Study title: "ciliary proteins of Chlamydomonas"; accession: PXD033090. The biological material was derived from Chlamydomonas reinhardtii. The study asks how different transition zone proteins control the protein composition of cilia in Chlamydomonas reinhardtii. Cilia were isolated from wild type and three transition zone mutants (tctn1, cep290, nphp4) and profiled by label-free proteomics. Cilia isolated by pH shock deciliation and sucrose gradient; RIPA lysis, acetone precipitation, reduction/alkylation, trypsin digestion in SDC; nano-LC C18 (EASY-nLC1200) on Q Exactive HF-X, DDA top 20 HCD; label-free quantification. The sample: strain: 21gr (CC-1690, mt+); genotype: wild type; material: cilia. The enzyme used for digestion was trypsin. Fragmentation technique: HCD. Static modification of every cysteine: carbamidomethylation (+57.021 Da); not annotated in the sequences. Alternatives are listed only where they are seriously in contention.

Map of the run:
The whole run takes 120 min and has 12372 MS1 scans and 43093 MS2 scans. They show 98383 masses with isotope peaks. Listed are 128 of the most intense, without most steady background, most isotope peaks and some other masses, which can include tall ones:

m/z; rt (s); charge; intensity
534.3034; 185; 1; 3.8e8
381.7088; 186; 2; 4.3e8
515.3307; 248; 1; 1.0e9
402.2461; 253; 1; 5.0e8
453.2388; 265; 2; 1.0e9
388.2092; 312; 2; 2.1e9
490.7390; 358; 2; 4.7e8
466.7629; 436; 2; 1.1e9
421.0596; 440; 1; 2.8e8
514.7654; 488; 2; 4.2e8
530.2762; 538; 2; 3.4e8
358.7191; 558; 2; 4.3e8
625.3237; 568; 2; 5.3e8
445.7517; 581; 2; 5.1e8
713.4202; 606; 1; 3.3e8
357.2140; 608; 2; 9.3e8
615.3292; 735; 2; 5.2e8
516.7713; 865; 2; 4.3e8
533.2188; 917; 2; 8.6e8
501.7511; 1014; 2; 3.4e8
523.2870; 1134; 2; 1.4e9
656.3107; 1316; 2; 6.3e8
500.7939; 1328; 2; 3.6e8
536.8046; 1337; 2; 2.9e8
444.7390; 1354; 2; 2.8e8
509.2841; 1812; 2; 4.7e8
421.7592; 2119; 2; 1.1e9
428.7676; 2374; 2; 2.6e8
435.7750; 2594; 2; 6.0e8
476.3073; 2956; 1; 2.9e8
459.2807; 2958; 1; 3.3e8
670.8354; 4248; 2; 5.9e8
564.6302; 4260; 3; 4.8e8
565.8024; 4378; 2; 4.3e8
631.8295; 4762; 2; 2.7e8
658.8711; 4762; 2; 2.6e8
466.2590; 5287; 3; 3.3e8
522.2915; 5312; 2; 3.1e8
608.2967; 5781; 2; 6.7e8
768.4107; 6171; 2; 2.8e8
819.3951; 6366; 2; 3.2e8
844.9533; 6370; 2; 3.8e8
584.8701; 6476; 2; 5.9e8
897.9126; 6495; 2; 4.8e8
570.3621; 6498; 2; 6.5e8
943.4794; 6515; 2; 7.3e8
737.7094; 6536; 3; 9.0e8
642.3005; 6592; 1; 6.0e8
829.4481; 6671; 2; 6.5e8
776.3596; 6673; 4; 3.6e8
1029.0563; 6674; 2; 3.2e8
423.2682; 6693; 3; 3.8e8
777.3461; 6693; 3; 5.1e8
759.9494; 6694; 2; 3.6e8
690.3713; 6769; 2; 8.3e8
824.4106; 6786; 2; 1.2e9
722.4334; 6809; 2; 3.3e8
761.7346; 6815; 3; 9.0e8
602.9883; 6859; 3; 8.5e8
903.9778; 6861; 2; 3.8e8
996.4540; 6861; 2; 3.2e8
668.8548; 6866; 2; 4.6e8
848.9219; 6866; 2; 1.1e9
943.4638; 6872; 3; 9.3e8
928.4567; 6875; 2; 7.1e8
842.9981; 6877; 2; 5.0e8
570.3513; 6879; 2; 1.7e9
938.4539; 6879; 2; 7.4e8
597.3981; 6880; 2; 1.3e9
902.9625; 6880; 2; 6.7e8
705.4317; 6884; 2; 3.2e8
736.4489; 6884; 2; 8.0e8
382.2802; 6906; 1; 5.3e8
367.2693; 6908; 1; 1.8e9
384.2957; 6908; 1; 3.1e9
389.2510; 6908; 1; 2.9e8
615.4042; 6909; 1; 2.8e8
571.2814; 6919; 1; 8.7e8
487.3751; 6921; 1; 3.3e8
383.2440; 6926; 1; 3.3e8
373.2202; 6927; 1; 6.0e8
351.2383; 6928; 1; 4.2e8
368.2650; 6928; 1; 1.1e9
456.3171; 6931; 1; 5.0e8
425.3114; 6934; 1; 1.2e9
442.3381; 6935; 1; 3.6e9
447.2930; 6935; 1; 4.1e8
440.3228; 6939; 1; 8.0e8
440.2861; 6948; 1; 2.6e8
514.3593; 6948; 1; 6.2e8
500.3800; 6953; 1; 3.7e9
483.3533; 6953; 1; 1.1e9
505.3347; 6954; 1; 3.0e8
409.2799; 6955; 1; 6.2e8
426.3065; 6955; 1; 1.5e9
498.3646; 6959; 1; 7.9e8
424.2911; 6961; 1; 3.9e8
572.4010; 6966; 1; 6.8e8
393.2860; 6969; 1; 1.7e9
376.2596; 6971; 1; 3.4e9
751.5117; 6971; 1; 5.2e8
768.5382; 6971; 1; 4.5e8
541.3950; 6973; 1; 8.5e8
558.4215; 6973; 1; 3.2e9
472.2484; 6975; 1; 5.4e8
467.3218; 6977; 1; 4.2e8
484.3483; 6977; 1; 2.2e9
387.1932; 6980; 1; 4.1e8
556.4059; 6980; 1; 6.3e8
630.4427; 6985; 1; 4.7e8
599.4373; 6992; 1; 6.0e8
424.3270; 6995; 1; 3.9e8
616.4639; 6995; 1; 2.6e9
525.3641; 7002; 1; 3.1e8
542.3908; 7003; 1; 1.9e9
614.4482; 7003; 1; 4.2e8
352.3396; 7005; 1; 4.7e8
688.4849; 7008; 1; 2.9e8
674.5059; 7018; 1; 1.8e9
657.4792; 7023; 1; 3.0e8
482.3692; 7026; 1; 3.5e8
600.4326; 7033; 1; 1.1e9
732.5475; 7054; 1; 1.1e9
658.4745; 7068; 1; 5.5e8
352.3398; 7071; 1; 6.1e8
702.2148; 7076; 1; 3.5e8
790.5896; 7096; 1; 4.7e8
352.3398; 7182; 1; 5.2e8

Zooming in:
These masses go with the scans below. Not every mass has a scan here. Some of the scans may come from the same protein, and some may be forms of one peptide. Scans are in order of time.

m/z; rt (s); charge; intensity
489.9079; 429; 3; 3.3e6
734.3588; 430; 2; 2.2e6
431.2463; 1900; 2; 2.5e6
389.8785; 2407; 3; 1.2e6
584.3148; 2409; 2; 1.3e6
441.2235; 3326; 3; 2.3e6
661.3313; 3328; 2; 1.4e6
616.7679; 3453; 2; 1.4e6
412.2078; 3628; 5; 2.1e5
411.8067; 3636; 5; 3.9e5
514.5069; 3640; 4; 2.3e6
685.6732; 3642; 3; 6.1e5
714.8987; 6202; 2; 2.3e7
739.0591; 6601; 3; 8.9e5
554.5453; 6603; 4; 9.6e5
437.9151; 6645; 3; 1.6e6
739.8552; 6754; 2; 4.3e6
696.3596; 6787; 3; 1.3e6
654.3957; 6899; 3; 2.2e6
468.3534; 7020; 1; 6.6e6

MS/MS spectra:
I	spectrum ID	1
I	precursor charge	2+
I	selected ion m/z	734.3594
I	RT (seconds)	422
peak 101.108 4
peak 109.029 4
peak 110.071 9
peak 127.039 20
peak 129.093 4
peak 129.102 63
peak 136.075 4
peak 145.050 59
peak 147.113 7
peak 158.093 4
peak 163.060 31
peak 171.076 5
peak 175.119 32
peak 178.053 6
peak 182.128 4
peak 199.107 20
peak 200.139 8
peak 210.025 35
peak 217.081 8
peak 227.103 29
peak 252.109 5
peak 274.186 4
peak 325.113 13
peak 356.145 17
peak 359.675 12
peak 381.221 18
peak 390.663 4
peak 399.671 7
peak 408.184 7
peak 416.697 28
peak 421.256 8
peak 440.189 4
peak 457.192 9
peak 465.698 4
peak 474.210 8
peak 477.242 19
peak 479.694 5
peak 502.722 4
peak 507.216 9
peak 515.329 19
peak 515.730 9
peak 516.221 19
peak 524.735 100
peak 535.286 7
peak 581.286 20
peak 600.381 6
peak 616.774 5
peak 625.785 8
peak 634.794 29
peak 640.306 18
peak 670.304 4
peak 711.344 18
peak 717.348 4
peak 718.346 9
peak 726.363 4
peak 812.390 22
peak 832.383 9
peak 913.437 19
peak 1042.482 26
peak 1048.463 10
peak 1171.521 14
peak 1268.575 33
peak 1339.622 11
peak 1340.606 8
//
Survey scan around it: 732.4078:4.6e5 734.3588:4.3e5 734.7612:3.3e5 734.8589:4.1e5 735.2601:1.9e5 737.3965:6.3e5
Annotated peaks:
  101.108 a1
  136.075 immonium Y
  158.093 y1-NH3
  175.119 y1
  182.128 b2-H2O
  200.139 b2
  356.145 PEE internal
  457.192 PEET internal
  477.242 y5
  625.785 y12-H2O^2
  634.794 y12^2
  640.306 y6
  670.304 y13^2
  711.344 y7
  812.390 y8
  913.437 y9
  1042.482 y10
  1171.521 y11
  1268.575 y12
  1339.622 y13
Hits:
- KAPEETTAYGGSTR - confident, 99%
Protein: 5'-nucleotidase (CHLRE_03g180450v5, A0A2K3DXP6)

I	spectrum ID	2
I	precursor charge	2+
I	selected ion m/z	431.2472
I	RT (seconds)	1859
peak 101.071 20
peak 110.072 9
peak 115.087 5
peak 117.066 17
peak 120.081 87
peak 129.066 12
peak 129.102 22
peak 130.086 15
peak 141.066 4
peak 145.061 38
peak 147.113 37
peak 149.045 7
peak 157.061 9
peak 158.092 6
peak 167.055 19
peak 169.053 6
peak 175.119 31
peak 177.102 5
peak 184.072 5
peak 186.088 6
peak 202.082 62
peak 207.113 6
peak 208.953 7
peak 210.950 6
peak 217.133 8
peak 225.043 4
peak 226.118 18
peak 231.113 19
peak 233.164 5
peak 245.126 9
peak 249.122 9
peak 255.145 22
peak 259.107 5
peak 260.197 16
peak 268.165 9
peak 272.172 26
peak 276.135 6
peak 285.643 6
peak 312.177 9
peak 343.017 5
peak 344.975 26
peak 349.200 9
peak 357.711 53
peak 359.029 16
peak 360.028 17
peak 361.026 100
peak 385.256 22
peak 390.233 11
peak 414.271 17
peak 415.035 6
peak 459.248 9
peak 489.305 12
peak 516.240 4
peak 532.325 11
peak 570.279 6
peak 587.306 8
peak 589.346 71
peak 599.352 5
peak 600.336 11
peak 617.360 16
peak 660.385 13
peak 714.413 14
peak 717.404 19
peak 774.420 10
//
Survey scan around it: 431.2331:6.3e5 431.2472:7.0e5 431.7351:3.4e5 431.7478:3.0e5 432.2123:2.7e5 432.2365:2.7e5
Annotated peaks:
  101.071 immonium Q
  120.081 immonium F
  129.102 y1-H2O
  130.086 y1-NH3
  147.113 y1
  217.133 a2
  245.126 b2
  349.200 y7-NH3^2
  357.711 y7^2
  390.233 y4
  489.305 y5
  599.352 y6-H2O
  600.336 y6-NH3
  617.360 y6
  714.413 y7
Hits:
- FPQVSGVK - confident, 99%
Protein: 5'-nucleotidase (CHLRE_03g180450v5, A0A2K3DXP6)
Probable second peptide in the scan: SGGAGFLPR, 2+, precursor 431.23. Ions: b2 145.061, y1 175.119, b3 202.082, y2 272.172, y3 385.256, y4 532.325, y5 589.346, y6 660.385, y7 717.404, y8 774.420

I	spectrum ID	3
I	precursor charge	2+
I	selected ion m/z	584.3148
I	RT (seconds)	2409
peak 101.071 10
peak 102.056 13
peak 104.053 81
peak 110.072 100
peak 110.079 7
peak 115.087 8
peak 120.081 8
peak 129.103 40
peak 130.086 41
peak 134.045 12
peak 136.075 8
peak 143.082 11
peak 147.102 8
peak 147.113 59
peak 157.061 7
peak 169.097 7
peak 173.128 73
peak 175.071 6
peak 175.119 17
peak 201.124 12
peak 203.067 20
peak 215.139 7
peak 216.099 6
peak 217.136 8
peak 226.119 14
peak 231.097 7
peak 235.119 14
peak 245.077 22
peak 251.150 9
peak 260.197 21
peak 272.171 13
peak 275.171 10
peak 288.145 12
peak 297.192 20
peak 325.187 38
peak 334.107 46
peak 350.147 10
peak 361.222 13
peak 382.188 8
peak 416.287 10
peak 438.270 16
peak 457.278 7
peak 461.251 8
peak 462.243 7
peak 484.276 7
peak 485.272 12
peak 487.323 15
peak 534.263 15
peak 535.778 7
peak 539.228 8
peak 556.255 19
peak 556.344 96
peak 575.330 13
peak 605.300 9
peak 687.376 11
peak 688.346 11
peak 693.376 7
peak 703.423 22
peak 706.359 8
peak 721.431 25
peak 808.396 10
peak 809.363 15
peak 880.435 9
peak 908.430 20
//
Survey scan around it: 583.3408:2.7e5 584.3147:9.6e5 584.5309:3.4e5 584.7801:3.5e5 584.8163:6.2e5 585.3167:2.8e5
Annotated peaks:
  104.053 immonium M
  110.072 immonium H
  129.103 y1-H2O
  130.086 y1-NH3
  147.113 y1
  175.071 a2
  203.067 b2
  226.119 PAG internal
  260.197 y2
  325.187 PAGV internal
  334.107 b3
  361.222 y7^2
  382.188 MIH internal
  416.287 y4
  438.270 PAGVI internal
  487.323 y5
  721.431 y7
  809.363 b8
  880.435 a9
  908.430 b9
Hits:
- SDMIHPAGVIK - confident, 99%
Protein: 5'-nucleotidase (CHLRE_03g180450v5, A0A2K3DXP6)

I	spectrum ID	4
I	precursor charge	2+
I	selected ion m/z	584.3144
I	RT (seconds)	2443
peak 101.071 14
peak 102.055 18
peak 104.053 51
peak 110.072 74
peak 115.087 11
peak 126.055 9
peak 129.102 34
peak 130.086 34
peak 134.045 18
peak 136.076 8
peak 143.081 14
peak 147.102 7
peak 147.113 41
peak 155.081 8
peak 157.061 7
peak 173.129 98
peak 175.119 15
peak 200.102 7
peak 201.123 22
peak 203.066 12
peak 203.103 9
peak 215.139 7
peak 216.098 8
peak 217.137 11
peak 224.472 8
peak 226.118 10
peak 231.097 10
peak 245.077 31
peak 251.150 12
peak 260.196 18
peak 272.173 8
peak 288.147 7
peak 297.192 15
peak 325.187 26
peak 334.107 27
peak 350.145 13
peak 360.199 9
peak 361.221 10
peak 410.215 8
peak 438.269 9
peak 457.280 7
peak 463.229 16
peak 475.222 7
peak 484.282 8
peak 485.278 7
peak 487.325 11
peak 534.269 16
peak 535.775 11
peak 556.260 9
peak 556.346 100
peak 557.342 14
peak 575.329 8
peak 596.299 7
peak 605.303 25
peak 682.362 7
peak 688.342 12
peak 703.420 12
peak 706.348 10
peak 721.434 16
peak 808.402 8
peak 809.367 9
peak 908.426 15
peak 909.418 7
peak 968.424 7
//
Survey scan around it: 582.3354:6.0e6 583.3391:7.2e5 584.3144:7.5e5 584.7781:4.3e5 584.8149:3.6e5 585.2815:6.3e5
The same precursor as scan 3. Shared peaks include scan 3's b3, b8, b9, y1, y2, y5, y7 and y7^2.
Annotated peaks:
  104.053 immonium M
  110.072 immonium H
  129.102 y1-H2O
  130.086 y1-NH3
  147.113 y1
  203.066 b2
  226.118 PAG internal
  260.196 y2
  325.187 PAGV internal
  334.107 b3
  361.221 y7^2
  438.269 PAGVI internal
  487.325 y5
  721.434 y7
  809.367 b8
  908.426 b9
Hits:
- SDMIHPAGVIK - confident, 99%
Protein: 5'-nucleotidase (CHLRE_03g180450v5, A0A2K3DXP6)

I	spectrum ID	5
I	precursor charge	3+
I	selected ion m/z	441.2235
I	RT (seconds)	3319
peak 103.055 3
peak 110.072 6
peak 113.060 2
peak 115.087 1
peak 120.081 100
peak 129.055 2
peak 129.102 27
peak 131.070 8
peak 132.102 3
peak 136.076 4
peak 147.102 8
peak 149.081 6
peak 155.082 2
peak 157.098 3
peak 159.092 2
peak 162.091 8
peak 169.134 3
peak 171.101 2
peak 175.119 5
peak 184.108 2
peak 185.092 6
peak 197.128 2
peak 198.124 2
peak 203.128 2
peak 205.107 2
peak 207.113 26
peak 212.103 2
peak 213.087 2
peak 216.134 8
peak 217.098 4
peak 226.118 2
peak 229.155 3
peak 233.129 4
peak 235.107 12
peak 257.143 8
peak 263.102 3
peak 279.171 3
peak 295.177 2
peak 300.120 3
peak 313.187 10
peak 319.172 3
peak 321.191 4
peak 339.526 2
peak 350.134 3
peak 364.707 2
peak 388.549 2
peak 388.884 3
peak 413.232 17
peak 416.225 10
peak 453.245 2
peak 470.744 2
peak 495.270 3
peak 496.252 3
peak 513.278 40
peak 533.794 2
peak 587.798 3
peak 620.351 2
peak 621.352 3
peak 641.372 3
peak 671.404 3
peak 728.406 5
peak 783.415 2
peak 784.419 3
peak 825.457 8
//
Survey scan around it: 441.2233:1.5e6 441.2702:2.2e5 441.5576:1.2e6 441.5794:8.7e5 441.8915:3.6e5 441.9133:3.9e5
Annotated peaks:
  120.081 immonium F
  155.082 PG internal
  157.098 PS-CO internal
  175.119 y1
  185.092 PS internal
  198.124 SK-H2O internal
  207.113 a2
  213.087 DP internal
  216.134 SK internal
  217.098 b2-H2O
  235.107 b2
  257.143 y5^2
  263.102 FD internal
  295.177 PSK-H2O internal
  300.120 DPS internal
  313.187 PSK internal
  319.172 y3
  321.191 y6^2
  350.134 SFD internal
  364.707 y7^2
  413.232 y8^2
  416.225 y4
  470.744 y9^2
  495.270 y5-H2O
  496.252 y5-NH3
  513.278 y5
  587.798 y11^2
  641.372 y6
  728.406 y7
  825.457 y8
Hits:
- FSFDPSKPPGSR - confident, 99%
Protein: 5'-nucleotidase (CHLRE_03g180450v5, A0A2K3DXP6)

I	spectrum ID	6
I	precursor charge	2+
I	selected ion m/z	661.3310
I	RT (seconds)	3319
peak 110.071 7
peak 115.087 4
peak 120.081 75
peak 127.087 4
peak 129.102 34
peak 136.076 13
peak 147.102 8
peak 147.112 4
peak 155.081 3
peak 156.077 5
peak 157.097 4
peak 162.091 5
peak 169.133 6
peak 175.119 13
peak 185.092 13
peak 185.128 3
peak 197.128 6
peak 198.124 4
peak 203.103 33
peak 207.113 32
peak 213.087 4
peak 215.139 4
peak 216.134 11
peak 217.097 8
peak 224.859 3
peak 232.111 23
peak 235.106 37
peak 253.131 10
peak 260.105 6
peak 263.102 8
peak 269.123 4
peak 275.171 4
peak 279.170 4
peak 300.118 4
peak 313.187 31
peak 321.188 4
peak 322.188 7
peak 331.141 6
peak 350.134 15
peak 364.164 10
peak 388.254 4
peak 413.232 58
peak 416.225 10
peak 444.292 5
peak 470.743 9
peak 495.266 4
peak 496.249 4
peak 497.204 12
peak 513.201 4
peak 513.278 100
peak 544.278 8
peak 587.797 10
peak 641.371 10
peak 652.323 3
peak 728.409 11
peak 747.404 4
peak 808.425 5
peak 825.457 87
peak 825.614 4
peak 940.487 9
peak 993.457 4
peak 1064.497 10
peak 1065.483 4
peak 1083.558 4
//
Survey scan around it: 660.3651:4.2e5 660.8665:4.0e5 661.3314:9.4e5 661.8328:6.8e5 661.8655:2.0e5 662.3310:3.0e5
Same neutral mass as scan 5, at another charge and at about the same time. The peaks in common include that scan's y5, y6, y6^2, y7, y8, y8^2, y9^2 and y11^2.
Annotated peaks:
  120.081 immonium F
  127.087 PG-CO internal
  155.081 PG internal
  157.097 PS-CO internal
  175.119 y1
  185.092 PS internal
  198.124 SK-H2O internal
  207.113 a2
  213.087 DP internal
  216.134 SK internal
  217.097 b2-H2O
  235.106 b2
  263.102 FD internal
  300.118 DPS internal
  313.187 PSK internal
  321.188 y6^2
  350.134 SFD internal
  364.164 b3-H2O
  413.232 y8^2
  416.225 y4
  470.743 y9^2
  495.266 y5-H2O
  496.249 y5-NH3
  497.204 b4
  513.278 y5
  544.278 y10^2
  587.797 y11^2
  641.371 y6
  652.323 parent-H2O^2
  728.409 y7
  808.425 y8-NH3
  825.457 y8
  940.487 y9
Hits:
- FSFDPSKPPGSR - confident, 99%
Protein: 5'-nucleotidase (CHLRE_03g180450v5, A0A2K3DXP6)

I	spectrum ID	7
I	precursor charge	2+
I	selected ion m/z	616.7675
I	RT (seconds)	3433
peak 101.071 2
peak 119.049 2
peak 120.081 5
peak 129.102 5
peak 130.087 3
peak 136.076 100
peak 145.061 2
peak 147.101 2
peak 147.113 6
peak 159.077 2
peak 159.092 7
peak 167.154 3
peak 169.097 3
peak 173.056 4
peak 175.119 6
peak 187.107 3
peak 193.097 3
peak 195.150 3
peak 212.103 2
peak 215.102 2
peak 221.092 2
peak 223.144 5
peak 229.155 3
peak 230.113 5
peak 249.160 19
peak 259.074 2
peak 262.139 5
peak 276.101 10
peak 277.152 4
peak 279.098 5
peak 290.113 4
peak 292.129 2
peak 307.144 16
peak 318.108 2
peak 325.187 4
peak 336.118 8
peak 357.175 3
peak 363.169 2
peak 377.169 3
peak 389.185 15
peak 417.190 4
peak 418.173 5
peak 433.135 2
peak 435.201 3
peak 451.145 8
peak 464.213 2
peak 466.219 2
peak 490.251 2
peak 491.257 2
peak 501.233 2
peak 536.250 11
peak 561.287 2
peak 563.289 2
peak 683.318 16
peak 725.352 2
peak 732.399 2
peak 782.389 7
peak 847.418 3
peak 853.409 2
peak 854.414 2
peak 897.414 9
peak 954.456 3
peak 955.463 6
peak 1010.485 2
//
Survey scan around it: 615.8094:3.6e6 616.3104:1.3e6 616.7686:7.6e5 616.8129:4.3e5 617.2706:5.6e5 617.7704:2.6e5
Annotated peaks:
  101.071 immonium Q
  120.081 immonium F
  129.102 y1-H2O
  130.087 y1-NH3
  136.076 immonium Y
  145.061 a2
  147.113 y1
  173.056 b2
  187.107 DV-CO internal
  193.097 GY-CO internal
  212.103 TQ-H2O internal
  215.102 DV internal
  221.092 GY internal
  230.113 TQ internal
  279.098 YD internal
  307.144 y2
  318.108 b3-H2O
  336.118 b3
  417.190 y3-H2O
  418.173 y3-NH3
  433.135 b4-H2O
  435.201 y3
  451.145 b4
  536.250 y4
  683.318 y5
  782.389 y6
  897.414 y7
Hits:
- DGYDVFTQCK - confident, 99%
Protein: 5'-nucleotidase (CHLRE_03g180450v5, A0A2K3DXP6)

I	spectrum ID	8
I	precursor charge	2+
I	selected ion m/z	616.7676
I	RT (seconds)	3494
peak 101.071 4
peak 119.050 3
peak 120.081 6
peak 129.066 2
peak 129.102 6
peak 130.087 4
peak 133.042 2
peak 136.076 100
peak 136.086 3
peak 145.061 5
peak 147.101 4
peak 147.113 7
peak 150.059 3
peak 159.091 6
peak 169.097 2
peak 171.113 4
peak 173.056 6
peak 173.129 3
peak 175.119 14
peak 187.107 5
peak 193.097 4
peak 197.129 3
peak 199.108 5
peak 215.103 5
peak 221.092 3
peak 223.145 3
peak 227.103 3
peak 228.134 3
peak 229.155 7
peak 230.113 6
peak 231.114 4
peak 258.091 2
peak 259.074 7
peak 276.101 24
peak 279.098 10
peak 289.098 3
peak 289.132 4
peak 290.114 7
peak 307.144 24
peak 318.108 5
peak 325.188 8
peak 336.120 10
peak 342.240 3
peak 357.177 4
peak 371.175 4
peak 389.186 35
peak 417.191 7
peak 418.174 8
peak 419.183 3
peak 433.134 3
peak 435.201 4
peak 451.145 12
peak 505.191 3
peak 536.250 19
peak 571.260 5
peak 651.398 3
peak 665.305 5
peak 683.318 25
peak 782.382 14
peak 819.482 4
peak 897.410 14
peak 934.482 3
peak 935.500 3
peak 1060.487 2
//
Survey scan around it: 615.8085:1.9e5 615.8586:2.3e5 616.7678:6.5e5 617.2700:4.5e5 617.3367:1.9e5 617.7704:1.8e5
The same precursor as scan 7. Shared peaks include that scan's b4, y1, y2, y3, y4, y5, y6 and y7.
Annotated peaks:
  101.071 immonium Q
  120.081 immonium F
  129.102 y1-H2O
  130.087 y1-NH3
  133.042 immonium C(cam)
  136.076 immonium Y
  145.061 a2
  147.113 y1
  173.056 b2
  187.107 DV-CO internal
  193.097 GY-CO internal
  215.103 DV internal
  221.092 GY internal
  230.113 TQ internal
  279.098 YD internal
  289.098 QC internal
  289.132 y2-H2O
  290.114 y2-NH3
  307.144 y2
  318.108 b3-H2O
  336.120 b3
  417.191 y3-H2O
  418.174 y3-NH3
  433.134 b4-H2O
  435.201 y3
  451.145 b4
  536.250 y4
  665.305 y5-H2O
  683.318 y5
  782.382 y6
  897.410 y7
  1060.487 y8
Hits:
- DGYDVFTQCK - confident, 99%
Protein: 5'-nucleotidase (CHLRE_03g180450v5, A0A2K3DXP6)

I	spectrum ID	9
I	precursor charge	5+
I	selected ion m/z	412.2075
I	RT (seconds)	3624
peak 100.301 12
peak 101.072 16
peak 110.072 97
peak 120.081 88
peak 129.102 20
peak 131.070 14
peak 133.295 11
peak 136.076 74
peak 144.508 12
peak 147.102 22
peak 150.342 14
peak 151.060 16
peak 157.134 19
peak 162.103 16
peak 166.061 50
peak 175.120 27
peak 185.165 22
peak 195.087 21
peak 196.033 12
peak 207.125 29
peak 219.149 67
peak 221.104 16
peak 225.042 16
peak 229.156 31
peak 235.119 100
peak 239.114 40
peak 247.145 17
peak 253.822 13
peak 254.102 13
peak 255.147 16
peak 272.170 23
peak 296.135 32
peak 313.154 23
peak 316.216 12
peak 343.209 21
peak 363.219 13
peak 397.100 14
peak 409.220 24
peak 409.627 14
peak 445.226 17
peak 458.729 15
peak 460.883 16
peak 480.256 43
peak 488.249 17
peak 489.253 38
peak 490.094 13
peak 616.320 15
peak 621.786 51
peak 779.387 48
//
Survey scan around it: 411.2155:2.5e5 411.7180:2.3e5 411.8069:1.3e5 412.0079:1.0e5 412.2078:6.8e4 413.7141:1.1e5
Annotated peaks:
  110.072 immonium H
  136.076 immonium Y
  175.120 y1
  221.104 b2-H2O
  239.114 b2
  255.147 y2-NH3
  272.170 y2
  296.135 b3
  343.209 y3
  409.220 b4
  458.729 y7^2
  480.256 b5
  616.320 y5
  621.786 y11^2
  779.387 y6
Hits:
- THGLAVPHPDGGHYCIAPR selected as M+2 - confident, 99%
Protein: 5'-nucleotidase (CHLRE_03g180450v5, A0A2K3DXP6)

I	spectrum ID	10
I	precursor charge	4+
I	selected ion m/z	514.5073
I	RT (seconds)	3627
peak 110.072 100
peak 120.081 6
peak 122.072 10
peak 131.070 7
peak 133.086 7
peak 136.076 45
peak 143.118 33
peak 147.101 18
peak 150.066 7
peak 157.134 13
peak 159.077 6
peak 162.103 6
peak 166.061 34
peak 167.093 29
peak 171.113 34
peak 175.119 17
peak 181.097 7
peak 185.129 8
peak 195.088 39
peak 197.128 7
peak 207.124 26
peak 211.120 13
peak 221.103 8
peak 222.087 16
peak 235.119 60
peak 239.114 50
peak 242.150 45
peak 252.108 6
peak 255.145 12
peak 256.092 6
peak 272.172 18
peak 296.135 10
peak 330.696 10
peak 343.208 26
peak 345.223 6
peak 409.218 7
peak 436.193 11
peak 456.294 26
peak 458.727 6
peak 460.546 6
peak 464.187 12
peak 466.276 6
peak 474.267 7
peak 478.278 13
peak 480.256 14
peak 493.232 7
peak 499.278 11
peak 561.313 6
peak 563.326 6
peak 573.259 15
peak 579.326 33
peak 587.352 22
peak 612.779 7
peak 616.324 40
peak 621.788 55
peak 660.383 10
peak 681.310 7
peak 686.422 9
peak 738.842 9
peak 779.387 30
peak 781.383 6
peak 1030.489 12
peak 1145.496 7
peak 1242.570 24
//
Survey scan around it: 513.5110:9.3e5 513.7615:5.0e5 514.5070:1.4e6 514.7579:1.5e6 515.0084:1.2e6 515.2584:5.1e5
Annotated peaks:
  110.072 immonium H
  136.076 immonium Y
  143.118 GL-CO internal
  157.134 LA-CO internal
  167.093 HG-CO internal
  171.113 GL internal
  175.119 y1
  185.129 LA internal
  195.088 HG internal
  197.128 VP internal
  207.124 PH-CO internal
  211.120 a2
  221.103 b2-H2O
  235.119 PH internal
  239.114 b2
  242.150 GLA internal
  252.108 GGH internal
  255.145 y2-NH3
  272.172 y2
  296.135 b3
  343.208 y3
  409.218 b4
  456.294 y4
  458.727 y7^2
  460.546 y12^3
  464.187 PDGGH internal
  480.256 b5
  561.313 b6-H2O
  573.259 y10^2
  579.326 b6
  612.779 y11-H2O^2
  616.324 y5
  621.788 y11^2
  681.310 y12-H2O^2
  738.842 y13^2
  779.387 y6
  1030.489 y9
  1242.570 y11
Hits:
- THGLAVPHPDGGHYCIAPR - confident, 99%
Protein: 5'-nucleotidase (CHLRE_03g180450v5, A0A2K3DXP6)

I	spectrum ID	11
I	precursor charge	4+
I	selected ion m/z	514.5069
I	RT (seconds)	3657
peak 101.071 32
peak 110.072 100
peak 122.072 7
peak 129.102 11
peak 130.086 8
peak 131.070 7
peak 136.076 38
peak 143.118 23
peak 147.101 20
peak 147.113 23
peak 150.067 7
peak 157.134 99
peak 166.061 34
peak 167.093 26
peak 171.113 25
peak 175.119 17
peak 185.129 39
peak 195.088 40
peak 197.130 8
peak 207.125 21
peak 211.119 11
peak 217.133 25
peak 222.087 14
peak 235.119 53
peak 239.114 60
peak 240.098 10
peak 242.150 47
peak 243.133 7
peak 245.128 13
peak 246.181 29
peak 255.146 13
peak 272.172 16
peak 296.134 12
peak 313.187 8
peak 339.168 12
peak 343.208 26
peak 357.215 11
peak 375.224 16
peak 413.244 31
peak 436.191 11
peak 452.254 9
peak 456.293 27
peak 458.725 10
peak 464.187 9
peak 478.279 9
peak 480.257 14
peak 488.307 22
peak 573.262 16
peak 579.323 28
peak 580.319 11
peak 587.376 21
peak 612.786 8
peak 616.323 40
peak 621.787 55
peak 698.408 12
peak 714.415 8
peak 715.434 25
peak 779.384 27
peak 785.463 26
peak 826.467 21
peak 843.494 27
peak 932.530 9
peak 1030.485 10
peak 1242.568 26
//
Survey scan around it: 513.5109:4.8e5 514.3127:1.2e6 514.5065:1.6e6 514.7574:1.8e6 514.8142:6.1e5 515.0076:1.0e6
The same precursor as scan 10. The peaks in common include scan 10's y4, y5, y6, y7^2, y9, y10^2, y11 and y11^2.
Annotated peaks:
  110.072 immonium H
  136.076 immonium Y
  175.119 y1
  211.119 a2
  239.114 b2
  242.150 GLA internal
  255.146 y2-NH3
  272.172 y2
  296.134 b3
  343.208 y3
  456.293 y4
  458.725 y7^2
  464.187 PDGGH internal
  480.257 b5
  573.262 y10^2
  579.323 b6
  612.786 y11-H2O^2
  616.323 y5
  621.787 y11^2
  779.384 y6
  1030.485 y9
  1242.568 y11
Hits:
- THGLAVPHPDGGHYCIAPR - confident, 99%
Protein: 5'-nucleotidase (CHLRE_03g180450v5, A0A2K3DXP6)
Probable second peptide in the scan: ALQQVLEVK, 2+, precursor 514.31. Ions: y1 147.113, b2 185.129, y2 246.181, b3 313.187, y3 375.224, y4 488.307, y5 587.376, y6 715.434, y7 843.494

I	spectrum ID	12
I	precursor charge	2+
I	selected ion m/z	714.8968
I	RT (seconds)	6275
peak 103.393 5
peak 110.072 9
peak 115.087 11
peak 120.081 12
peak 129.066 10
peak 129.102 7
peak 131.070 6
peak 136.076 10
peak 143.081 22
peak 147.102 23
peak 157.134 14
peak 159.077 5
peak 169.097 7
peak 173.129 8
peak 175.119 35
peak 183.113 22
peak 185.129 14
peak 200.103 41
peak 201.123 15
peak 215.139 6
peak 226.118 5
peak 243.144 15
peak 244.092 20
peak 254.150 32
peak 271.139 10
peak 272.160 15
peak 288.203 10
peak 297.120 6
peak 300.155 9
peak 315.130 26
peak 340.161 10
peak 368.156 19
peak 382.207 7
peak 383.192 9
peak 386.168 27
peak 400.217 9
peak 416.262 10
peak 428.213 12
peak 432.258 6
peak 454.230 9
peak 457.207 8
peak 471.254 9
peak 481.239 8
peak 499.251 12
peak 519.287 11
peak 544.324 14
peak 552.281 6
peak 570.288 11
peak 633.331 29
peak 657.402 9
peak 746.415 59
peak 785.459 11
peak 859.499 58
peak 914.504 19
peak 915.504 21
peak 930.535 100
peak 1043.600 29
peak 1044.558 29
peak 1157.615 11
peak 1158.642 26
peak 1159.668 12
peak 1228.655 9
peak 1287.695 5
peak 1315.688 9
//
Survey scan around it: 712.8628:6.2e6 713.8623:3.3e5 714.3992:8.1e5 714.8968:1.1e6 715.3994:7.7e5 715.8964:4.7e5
Annotated peaks:
  115.087 a2
  129.066 AG internal
  143.081 b2
  157.134 IA-CO internal
  173.129 SL-CO internal
  175.119 y1
  183.113 SL-H2O internal
  185.129 IA internal
  200.103 b3
  201.123 SL internal
  243.144 a4
  244.092 GAD internal
  271.139 b4
  288.203 y2
  300.155 ADI internal
  315.130 AGAD internal
  368.156 b5-H2O
  386.168 b5
  432.258 y4
  471.254 a6
  481.239 b6-H2O
  499.251 b6
  519.287 y5
  552.281 b7-H2O
  570.288 b7
  633.331 y6
  746.415 y7
  859.499 y8
  930.535 y9
  1158.642 y11
Hits:
- AAGADIAILNSGSLR - confident, 99%
Protein: 5'-nucleotidase (CHLRE_03g180450v5, A0A2K3DXP6)

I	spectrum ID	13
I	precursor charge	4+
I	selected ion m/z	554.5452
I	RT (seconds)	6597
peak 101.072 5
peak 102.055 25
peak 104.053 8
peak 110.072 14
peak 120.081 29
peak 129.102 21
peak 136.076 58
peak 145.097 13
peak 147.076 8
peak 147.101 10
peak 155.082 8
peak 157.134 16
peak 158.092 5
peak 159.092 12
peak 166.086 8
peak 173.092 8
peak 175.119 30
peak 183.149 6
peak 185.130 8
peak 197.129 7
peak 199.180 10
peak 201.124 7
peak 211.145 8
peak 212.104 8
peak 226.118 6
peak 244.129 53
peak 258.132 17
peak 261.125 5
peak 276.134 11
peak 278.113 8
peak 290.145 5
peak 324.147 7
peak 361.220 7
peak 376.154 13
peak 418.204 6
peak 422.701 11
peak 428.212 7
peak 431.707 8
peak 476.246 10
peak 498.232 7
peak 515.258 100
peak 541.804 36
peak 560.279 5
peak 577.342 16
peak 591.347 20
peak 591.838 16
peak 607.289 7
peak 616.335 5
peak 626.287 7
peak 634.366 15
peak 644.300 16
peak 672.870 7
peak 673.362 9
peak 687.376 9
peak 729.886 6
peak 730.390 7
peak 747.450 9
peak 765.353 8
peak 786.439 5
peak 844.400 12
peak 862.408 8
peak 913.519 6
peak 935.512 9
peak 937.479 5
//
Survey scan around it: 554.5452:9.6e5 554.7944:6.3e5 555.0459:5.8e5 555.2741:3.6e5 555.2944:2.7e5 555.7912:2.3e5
Annotated peaks:
  101.072 immonium Q
  102.055 immonium E
  110.072 immonium H
  120.081 immonium F
  136.076 immonium Y
  158.092 y1-NH3
  175.119 y1
  226.118 PQ internal
  258.132 y4^2
  278.113 YN internal
  290.145 y2
  418.204 y3
  498.232 y4-NH3
  515.258 y4
  541.804 b9^2
  626.287 y5-H2O
  644.300 y5
  672.870 b11^2
  729.886 b12^2
  730.390 b12^2 13C
  786.439 b13^2
Hits:
- KLTILHFNDVYNIEPQDR - confident, 99%
Protein: 5'-nucleotidase (CHLRE_03g180450v5, A0A2K3DXP6)

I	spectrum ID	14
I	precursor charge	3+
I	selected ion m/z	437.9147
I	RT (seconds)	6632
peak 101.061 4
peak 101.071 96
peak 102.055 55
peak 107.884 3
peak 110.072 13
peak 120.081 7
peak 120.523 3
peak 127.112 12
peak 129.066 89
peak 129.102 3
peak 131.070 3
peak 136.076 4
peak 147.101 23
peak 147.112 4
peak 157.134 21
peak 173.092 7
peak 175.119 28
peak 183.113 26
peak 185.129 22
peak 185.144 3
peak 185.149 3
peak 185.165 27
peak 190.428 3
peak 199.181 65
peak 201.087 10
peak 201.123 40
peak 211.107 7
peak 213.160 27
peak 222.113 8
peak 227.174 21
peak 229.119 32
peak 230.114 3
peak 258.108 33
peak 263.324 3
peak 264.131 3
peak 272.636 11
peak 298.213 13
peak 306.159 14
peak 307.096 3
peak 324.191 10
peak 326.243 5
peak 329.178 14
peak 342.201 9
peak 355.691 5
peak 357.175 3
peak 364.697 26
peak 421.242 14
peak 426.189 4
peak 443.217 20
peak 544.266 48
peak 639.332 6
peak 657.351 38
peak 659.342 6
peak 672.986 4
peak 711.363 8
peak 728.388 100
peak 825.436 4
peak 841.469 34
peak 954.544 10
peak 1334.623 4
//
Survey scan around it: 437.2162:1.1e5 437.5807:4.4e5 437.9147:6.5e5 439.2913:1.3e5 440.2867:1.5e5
Annotated peaks:
  101.071 a2
  102.055 immonium E
  110.072 immonium H
  129.066 b2
  157.134 IA-CO internal
  173.092 AE-CO internal
  175.119 y1
  185.129 IA internal
  185.165 VL-CO internal
  199.181 LI-CO internal
  201.087 AE internal
  201.123 EV-CO internal
  211.107 EV-H2O internal
  213.160 VL internal
  222.113 y3^2
  227.174 LI internal
  229.119 EV internal
  230.114 a3
  258.108 b3
  272.636 y4^2
  298.213 LIA internal
  306.159 y2
  324.191 EVL-H2O internal
  326.243 VLI internal
  329.178 y5^2
  342.201 EVL internal
  355.691 y6-H2O^2
  357.175 b4
  364.697 y6^2
  421.242 y7^2
  426.189 y3-NH3
  443.217 y3
  544.266 y4
  639.332 y5-H2O
  657.351 y5
  711.363 y6-NH3
  728.388 y6
  841.469 y7
  954.544 y8
Hits:
- GAEVLIALTHMR selected as M+1 - confident, 99%
Protein: 5'-nucleotidase (CHLRE_03g180450v5, A0A2K3DXP6)

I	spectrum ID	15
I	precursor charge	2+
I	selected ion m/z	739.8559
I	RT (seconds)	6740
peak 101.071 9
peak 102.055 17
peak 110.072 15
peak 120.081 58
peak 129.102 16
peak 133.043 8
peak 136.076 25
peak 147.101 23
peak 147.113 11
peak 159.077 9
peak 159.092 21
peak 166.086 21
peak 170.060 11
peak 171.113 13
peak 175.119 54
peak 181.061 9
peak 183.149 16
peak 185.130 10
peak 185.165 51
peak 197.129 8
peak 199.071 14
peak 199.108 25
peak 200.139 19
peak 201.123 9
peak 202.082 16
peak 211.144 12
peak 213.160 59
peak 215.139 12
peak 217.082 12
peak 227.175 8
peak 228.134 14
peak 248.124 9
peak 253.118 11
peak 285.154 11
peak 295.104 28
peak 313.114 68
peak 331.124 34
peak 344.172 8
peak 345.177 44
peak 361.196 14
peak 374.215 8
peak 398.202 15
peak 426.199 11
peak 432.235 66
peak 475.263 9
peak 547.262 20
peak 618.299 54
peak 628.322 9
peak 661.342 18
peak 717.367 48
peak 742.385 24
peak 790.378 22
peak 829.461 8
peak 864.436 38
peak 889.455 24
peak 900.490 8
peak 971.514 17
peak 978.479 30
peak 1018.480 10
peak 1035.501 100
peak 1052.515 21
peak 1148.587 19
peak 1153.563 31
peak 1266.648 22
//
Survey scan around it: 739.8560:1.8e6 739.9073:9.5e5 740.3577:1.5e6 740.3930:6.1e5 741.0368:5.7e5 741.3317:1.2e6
Annotated peaks:
  102.055 a1
  120.081 immonium F
  159.092 immonium W
  171.113 LG internal
  175.119 y1
  199.071 b2-H2O
  200.139 NL-CO internal
  202.082 SN internal
  217.082 b2
  228.134 NL internal
  285.154 NLG internal
  313.114 b3-H2O
  331.124 b3
  344.172 y2-NH3
  361.196 y2
  426.199 b4-H2O
  432.235 y3
  547.262 y4
  618.299 y5
  717.367 y6
  864.436 y7
  978.479 y8
  1018.480 y9-NH3
  1035.501 y9
  1148.587 y10
Hits:
- ESNLGNFVADAWR - confident, 99%
Protein: 5'-nucleotidase (CHLRE_03g180450v5, A0A2K3DXP6)
Probable second peptide in the scan: IVITYVEWTGAAR, 2+, precursor 739.90. Ions: b2 213.160, y4 374.215, y5 475.263, y6 661.342, y8 889.455, y9 1052.515, y10 1153.563, y11 1266.648

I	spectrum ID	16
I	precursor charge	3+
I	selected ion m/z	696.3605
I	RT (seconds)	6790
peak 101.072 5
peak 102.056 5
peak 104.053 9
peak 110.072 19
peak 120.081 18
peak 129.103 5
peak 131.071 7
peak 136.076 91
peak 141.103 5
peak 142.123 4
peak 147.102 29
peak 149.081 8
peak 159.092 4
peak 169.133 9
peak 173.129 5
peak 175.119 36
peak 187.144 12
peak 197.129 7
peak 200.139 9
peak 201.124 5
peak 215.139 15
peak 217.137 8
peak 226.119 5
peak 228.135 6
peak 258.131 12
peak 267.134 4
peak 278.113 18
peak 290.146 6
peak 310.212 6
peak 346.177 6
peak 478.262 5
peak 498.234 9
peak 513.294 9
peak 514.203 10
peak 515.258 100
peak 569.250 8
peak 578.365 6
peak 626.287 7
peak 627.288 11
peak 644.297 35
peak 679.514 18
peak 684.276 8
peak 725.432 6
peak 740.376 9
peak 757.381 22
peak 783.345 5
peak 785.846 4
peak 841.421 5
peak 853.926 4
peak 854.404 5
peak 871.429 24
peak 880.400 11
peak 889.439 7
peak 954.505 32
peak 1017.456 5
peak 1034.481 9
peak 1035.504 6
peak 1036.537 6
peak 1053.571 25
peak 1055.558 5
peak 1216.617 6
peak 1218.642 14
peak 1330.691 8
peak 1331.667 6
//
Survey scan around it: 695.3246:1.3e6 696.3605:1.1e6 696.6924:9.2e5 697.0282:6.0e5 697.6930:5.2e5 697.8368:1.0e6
Against scan 13, this peptide measures about 128.09 Da lighter. Recurring here: scan 13's y1, y2, y4, y4^2 and y5.
Annotated peaks:
  101.072 immonium Q
  102.056 immonium E
  110.072 immonium H
  120.081 immonium F
  136.076 immonium Y
  175.119 y1
  187.144 a2
  197.129 b2-H2O
  200.139 NI-CO internal
  215.139 b2
  226.119 PQ internal
  228.135 NI internal
  258.131 y4^2
  278.113 YN internal
  290.146 y2
  310.212 b3-H2O
  498.234 y4-NH3
  514.203 HFND internal
  515.258 y4
  578.365 b5
  626.287 y5-H2O
  644.297 y5
  725.432 b6
  757.381 y6
  854.404 y7-NH3
  871.429 y7
  954.505 b8
  1017.456 y8-NH3
  1034.481 y8
  1036.537 b9-NH3
  1053.571 b9
  1216.617 b10
  1330.691 b11
Hits:
- LTILHFNDVYNIEPQDR - confident, 99%
Protein: 5'-nucleotidase (CHLRE_03g180450v5, A0A2K3DXP6)

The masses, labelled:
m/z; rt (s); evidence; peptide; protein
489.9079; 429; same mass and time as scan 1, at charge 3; KAPEETTAYGGSTR; 5'-nucleotidase (A0A2K3DXP6)
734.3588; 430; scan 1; KAPEETTAYGGSTR; 5'-nucleotidase (A0A2K3DXP6)
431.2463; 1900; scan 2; FPQVSGVK; 5'-nucleotidase (A0A2K3DXP6)
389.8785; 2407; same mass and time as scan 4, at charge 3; SDMIHPAGVIK; 5'-nucleotidase (A0A2K3DXP6)
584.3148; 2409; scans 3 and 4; SDMIHPAGVIK; 5'-nucleotidase (A0A2K3DXP6)
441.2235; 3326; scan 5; FSFDPSKPPGSR; 5'-nucleotidase (A0A2K3DXP6)
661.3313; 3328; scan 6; FSFDPSKPPGSR; 5'-nucleotidase (A0A2K3DXP6)
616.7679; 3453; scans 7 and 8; DGYDVFTQCK; 5'-nucleotidase (A0A2K3DXP6)
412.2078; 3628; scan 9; THGLAVPHPDGGHYCIAPR selected as M+2; 5'-nucleotidase (A0A2K3DXP6)
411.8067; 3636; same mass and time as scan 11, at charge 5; THGLAVPHPDGGHYCIAPR; 5'-nucleotidase (A0A2K3DXP6)
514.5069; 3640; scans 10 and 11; THGLAVPHPDGGHYCIAPR; 5'-nucleotidase (A0A2K3DXP6)
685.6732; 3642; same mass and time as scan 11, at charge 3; THGLAVPHPDGGHYCIAPR; 5'-nucleotidase (A0A2K3DXP6)
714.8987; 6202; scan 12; AAGADIAILNSGSLR; 5'-nucleotidase (A0A2K3DXP6)
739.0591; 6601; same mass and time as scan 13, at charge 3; KLTILHFNDVYNIEPQDR; 5'-nucleotidase (A0A2K3DXP6)
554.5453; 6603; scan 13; KLTILHFNDVYNIEPQDR; 5'-nucleotidase (A0A2K3DXP6)
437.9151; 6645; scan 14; GAEVLIALTHMR selected as M+1; 5'-nucleotidase (A0A2K3DXP6)
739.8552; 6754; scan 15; ESNLGNFVADAWR; 5'-nucleotidase (A0A2K3DXP6)
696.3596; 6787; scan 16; LTILHFNDVYNIEPQDR; 5'-nucleotidase (A0A2K3DXP6)
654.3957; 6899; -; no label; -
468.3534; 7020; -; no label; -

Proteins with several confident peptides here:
- Scans 1, 2, 3, 4, 5, 6, 7, 8, 9, 10, 11, 12, 13, 14, 15 and 16: 11 peptides of 5'-nucleotidase (CHLRE_03g180450v5, A0A2K3DXP6). These scans cover residues 66-97, 252-263, 381-393, 395-420, 462-481, 518-527 and 604-622 of its 634 residues.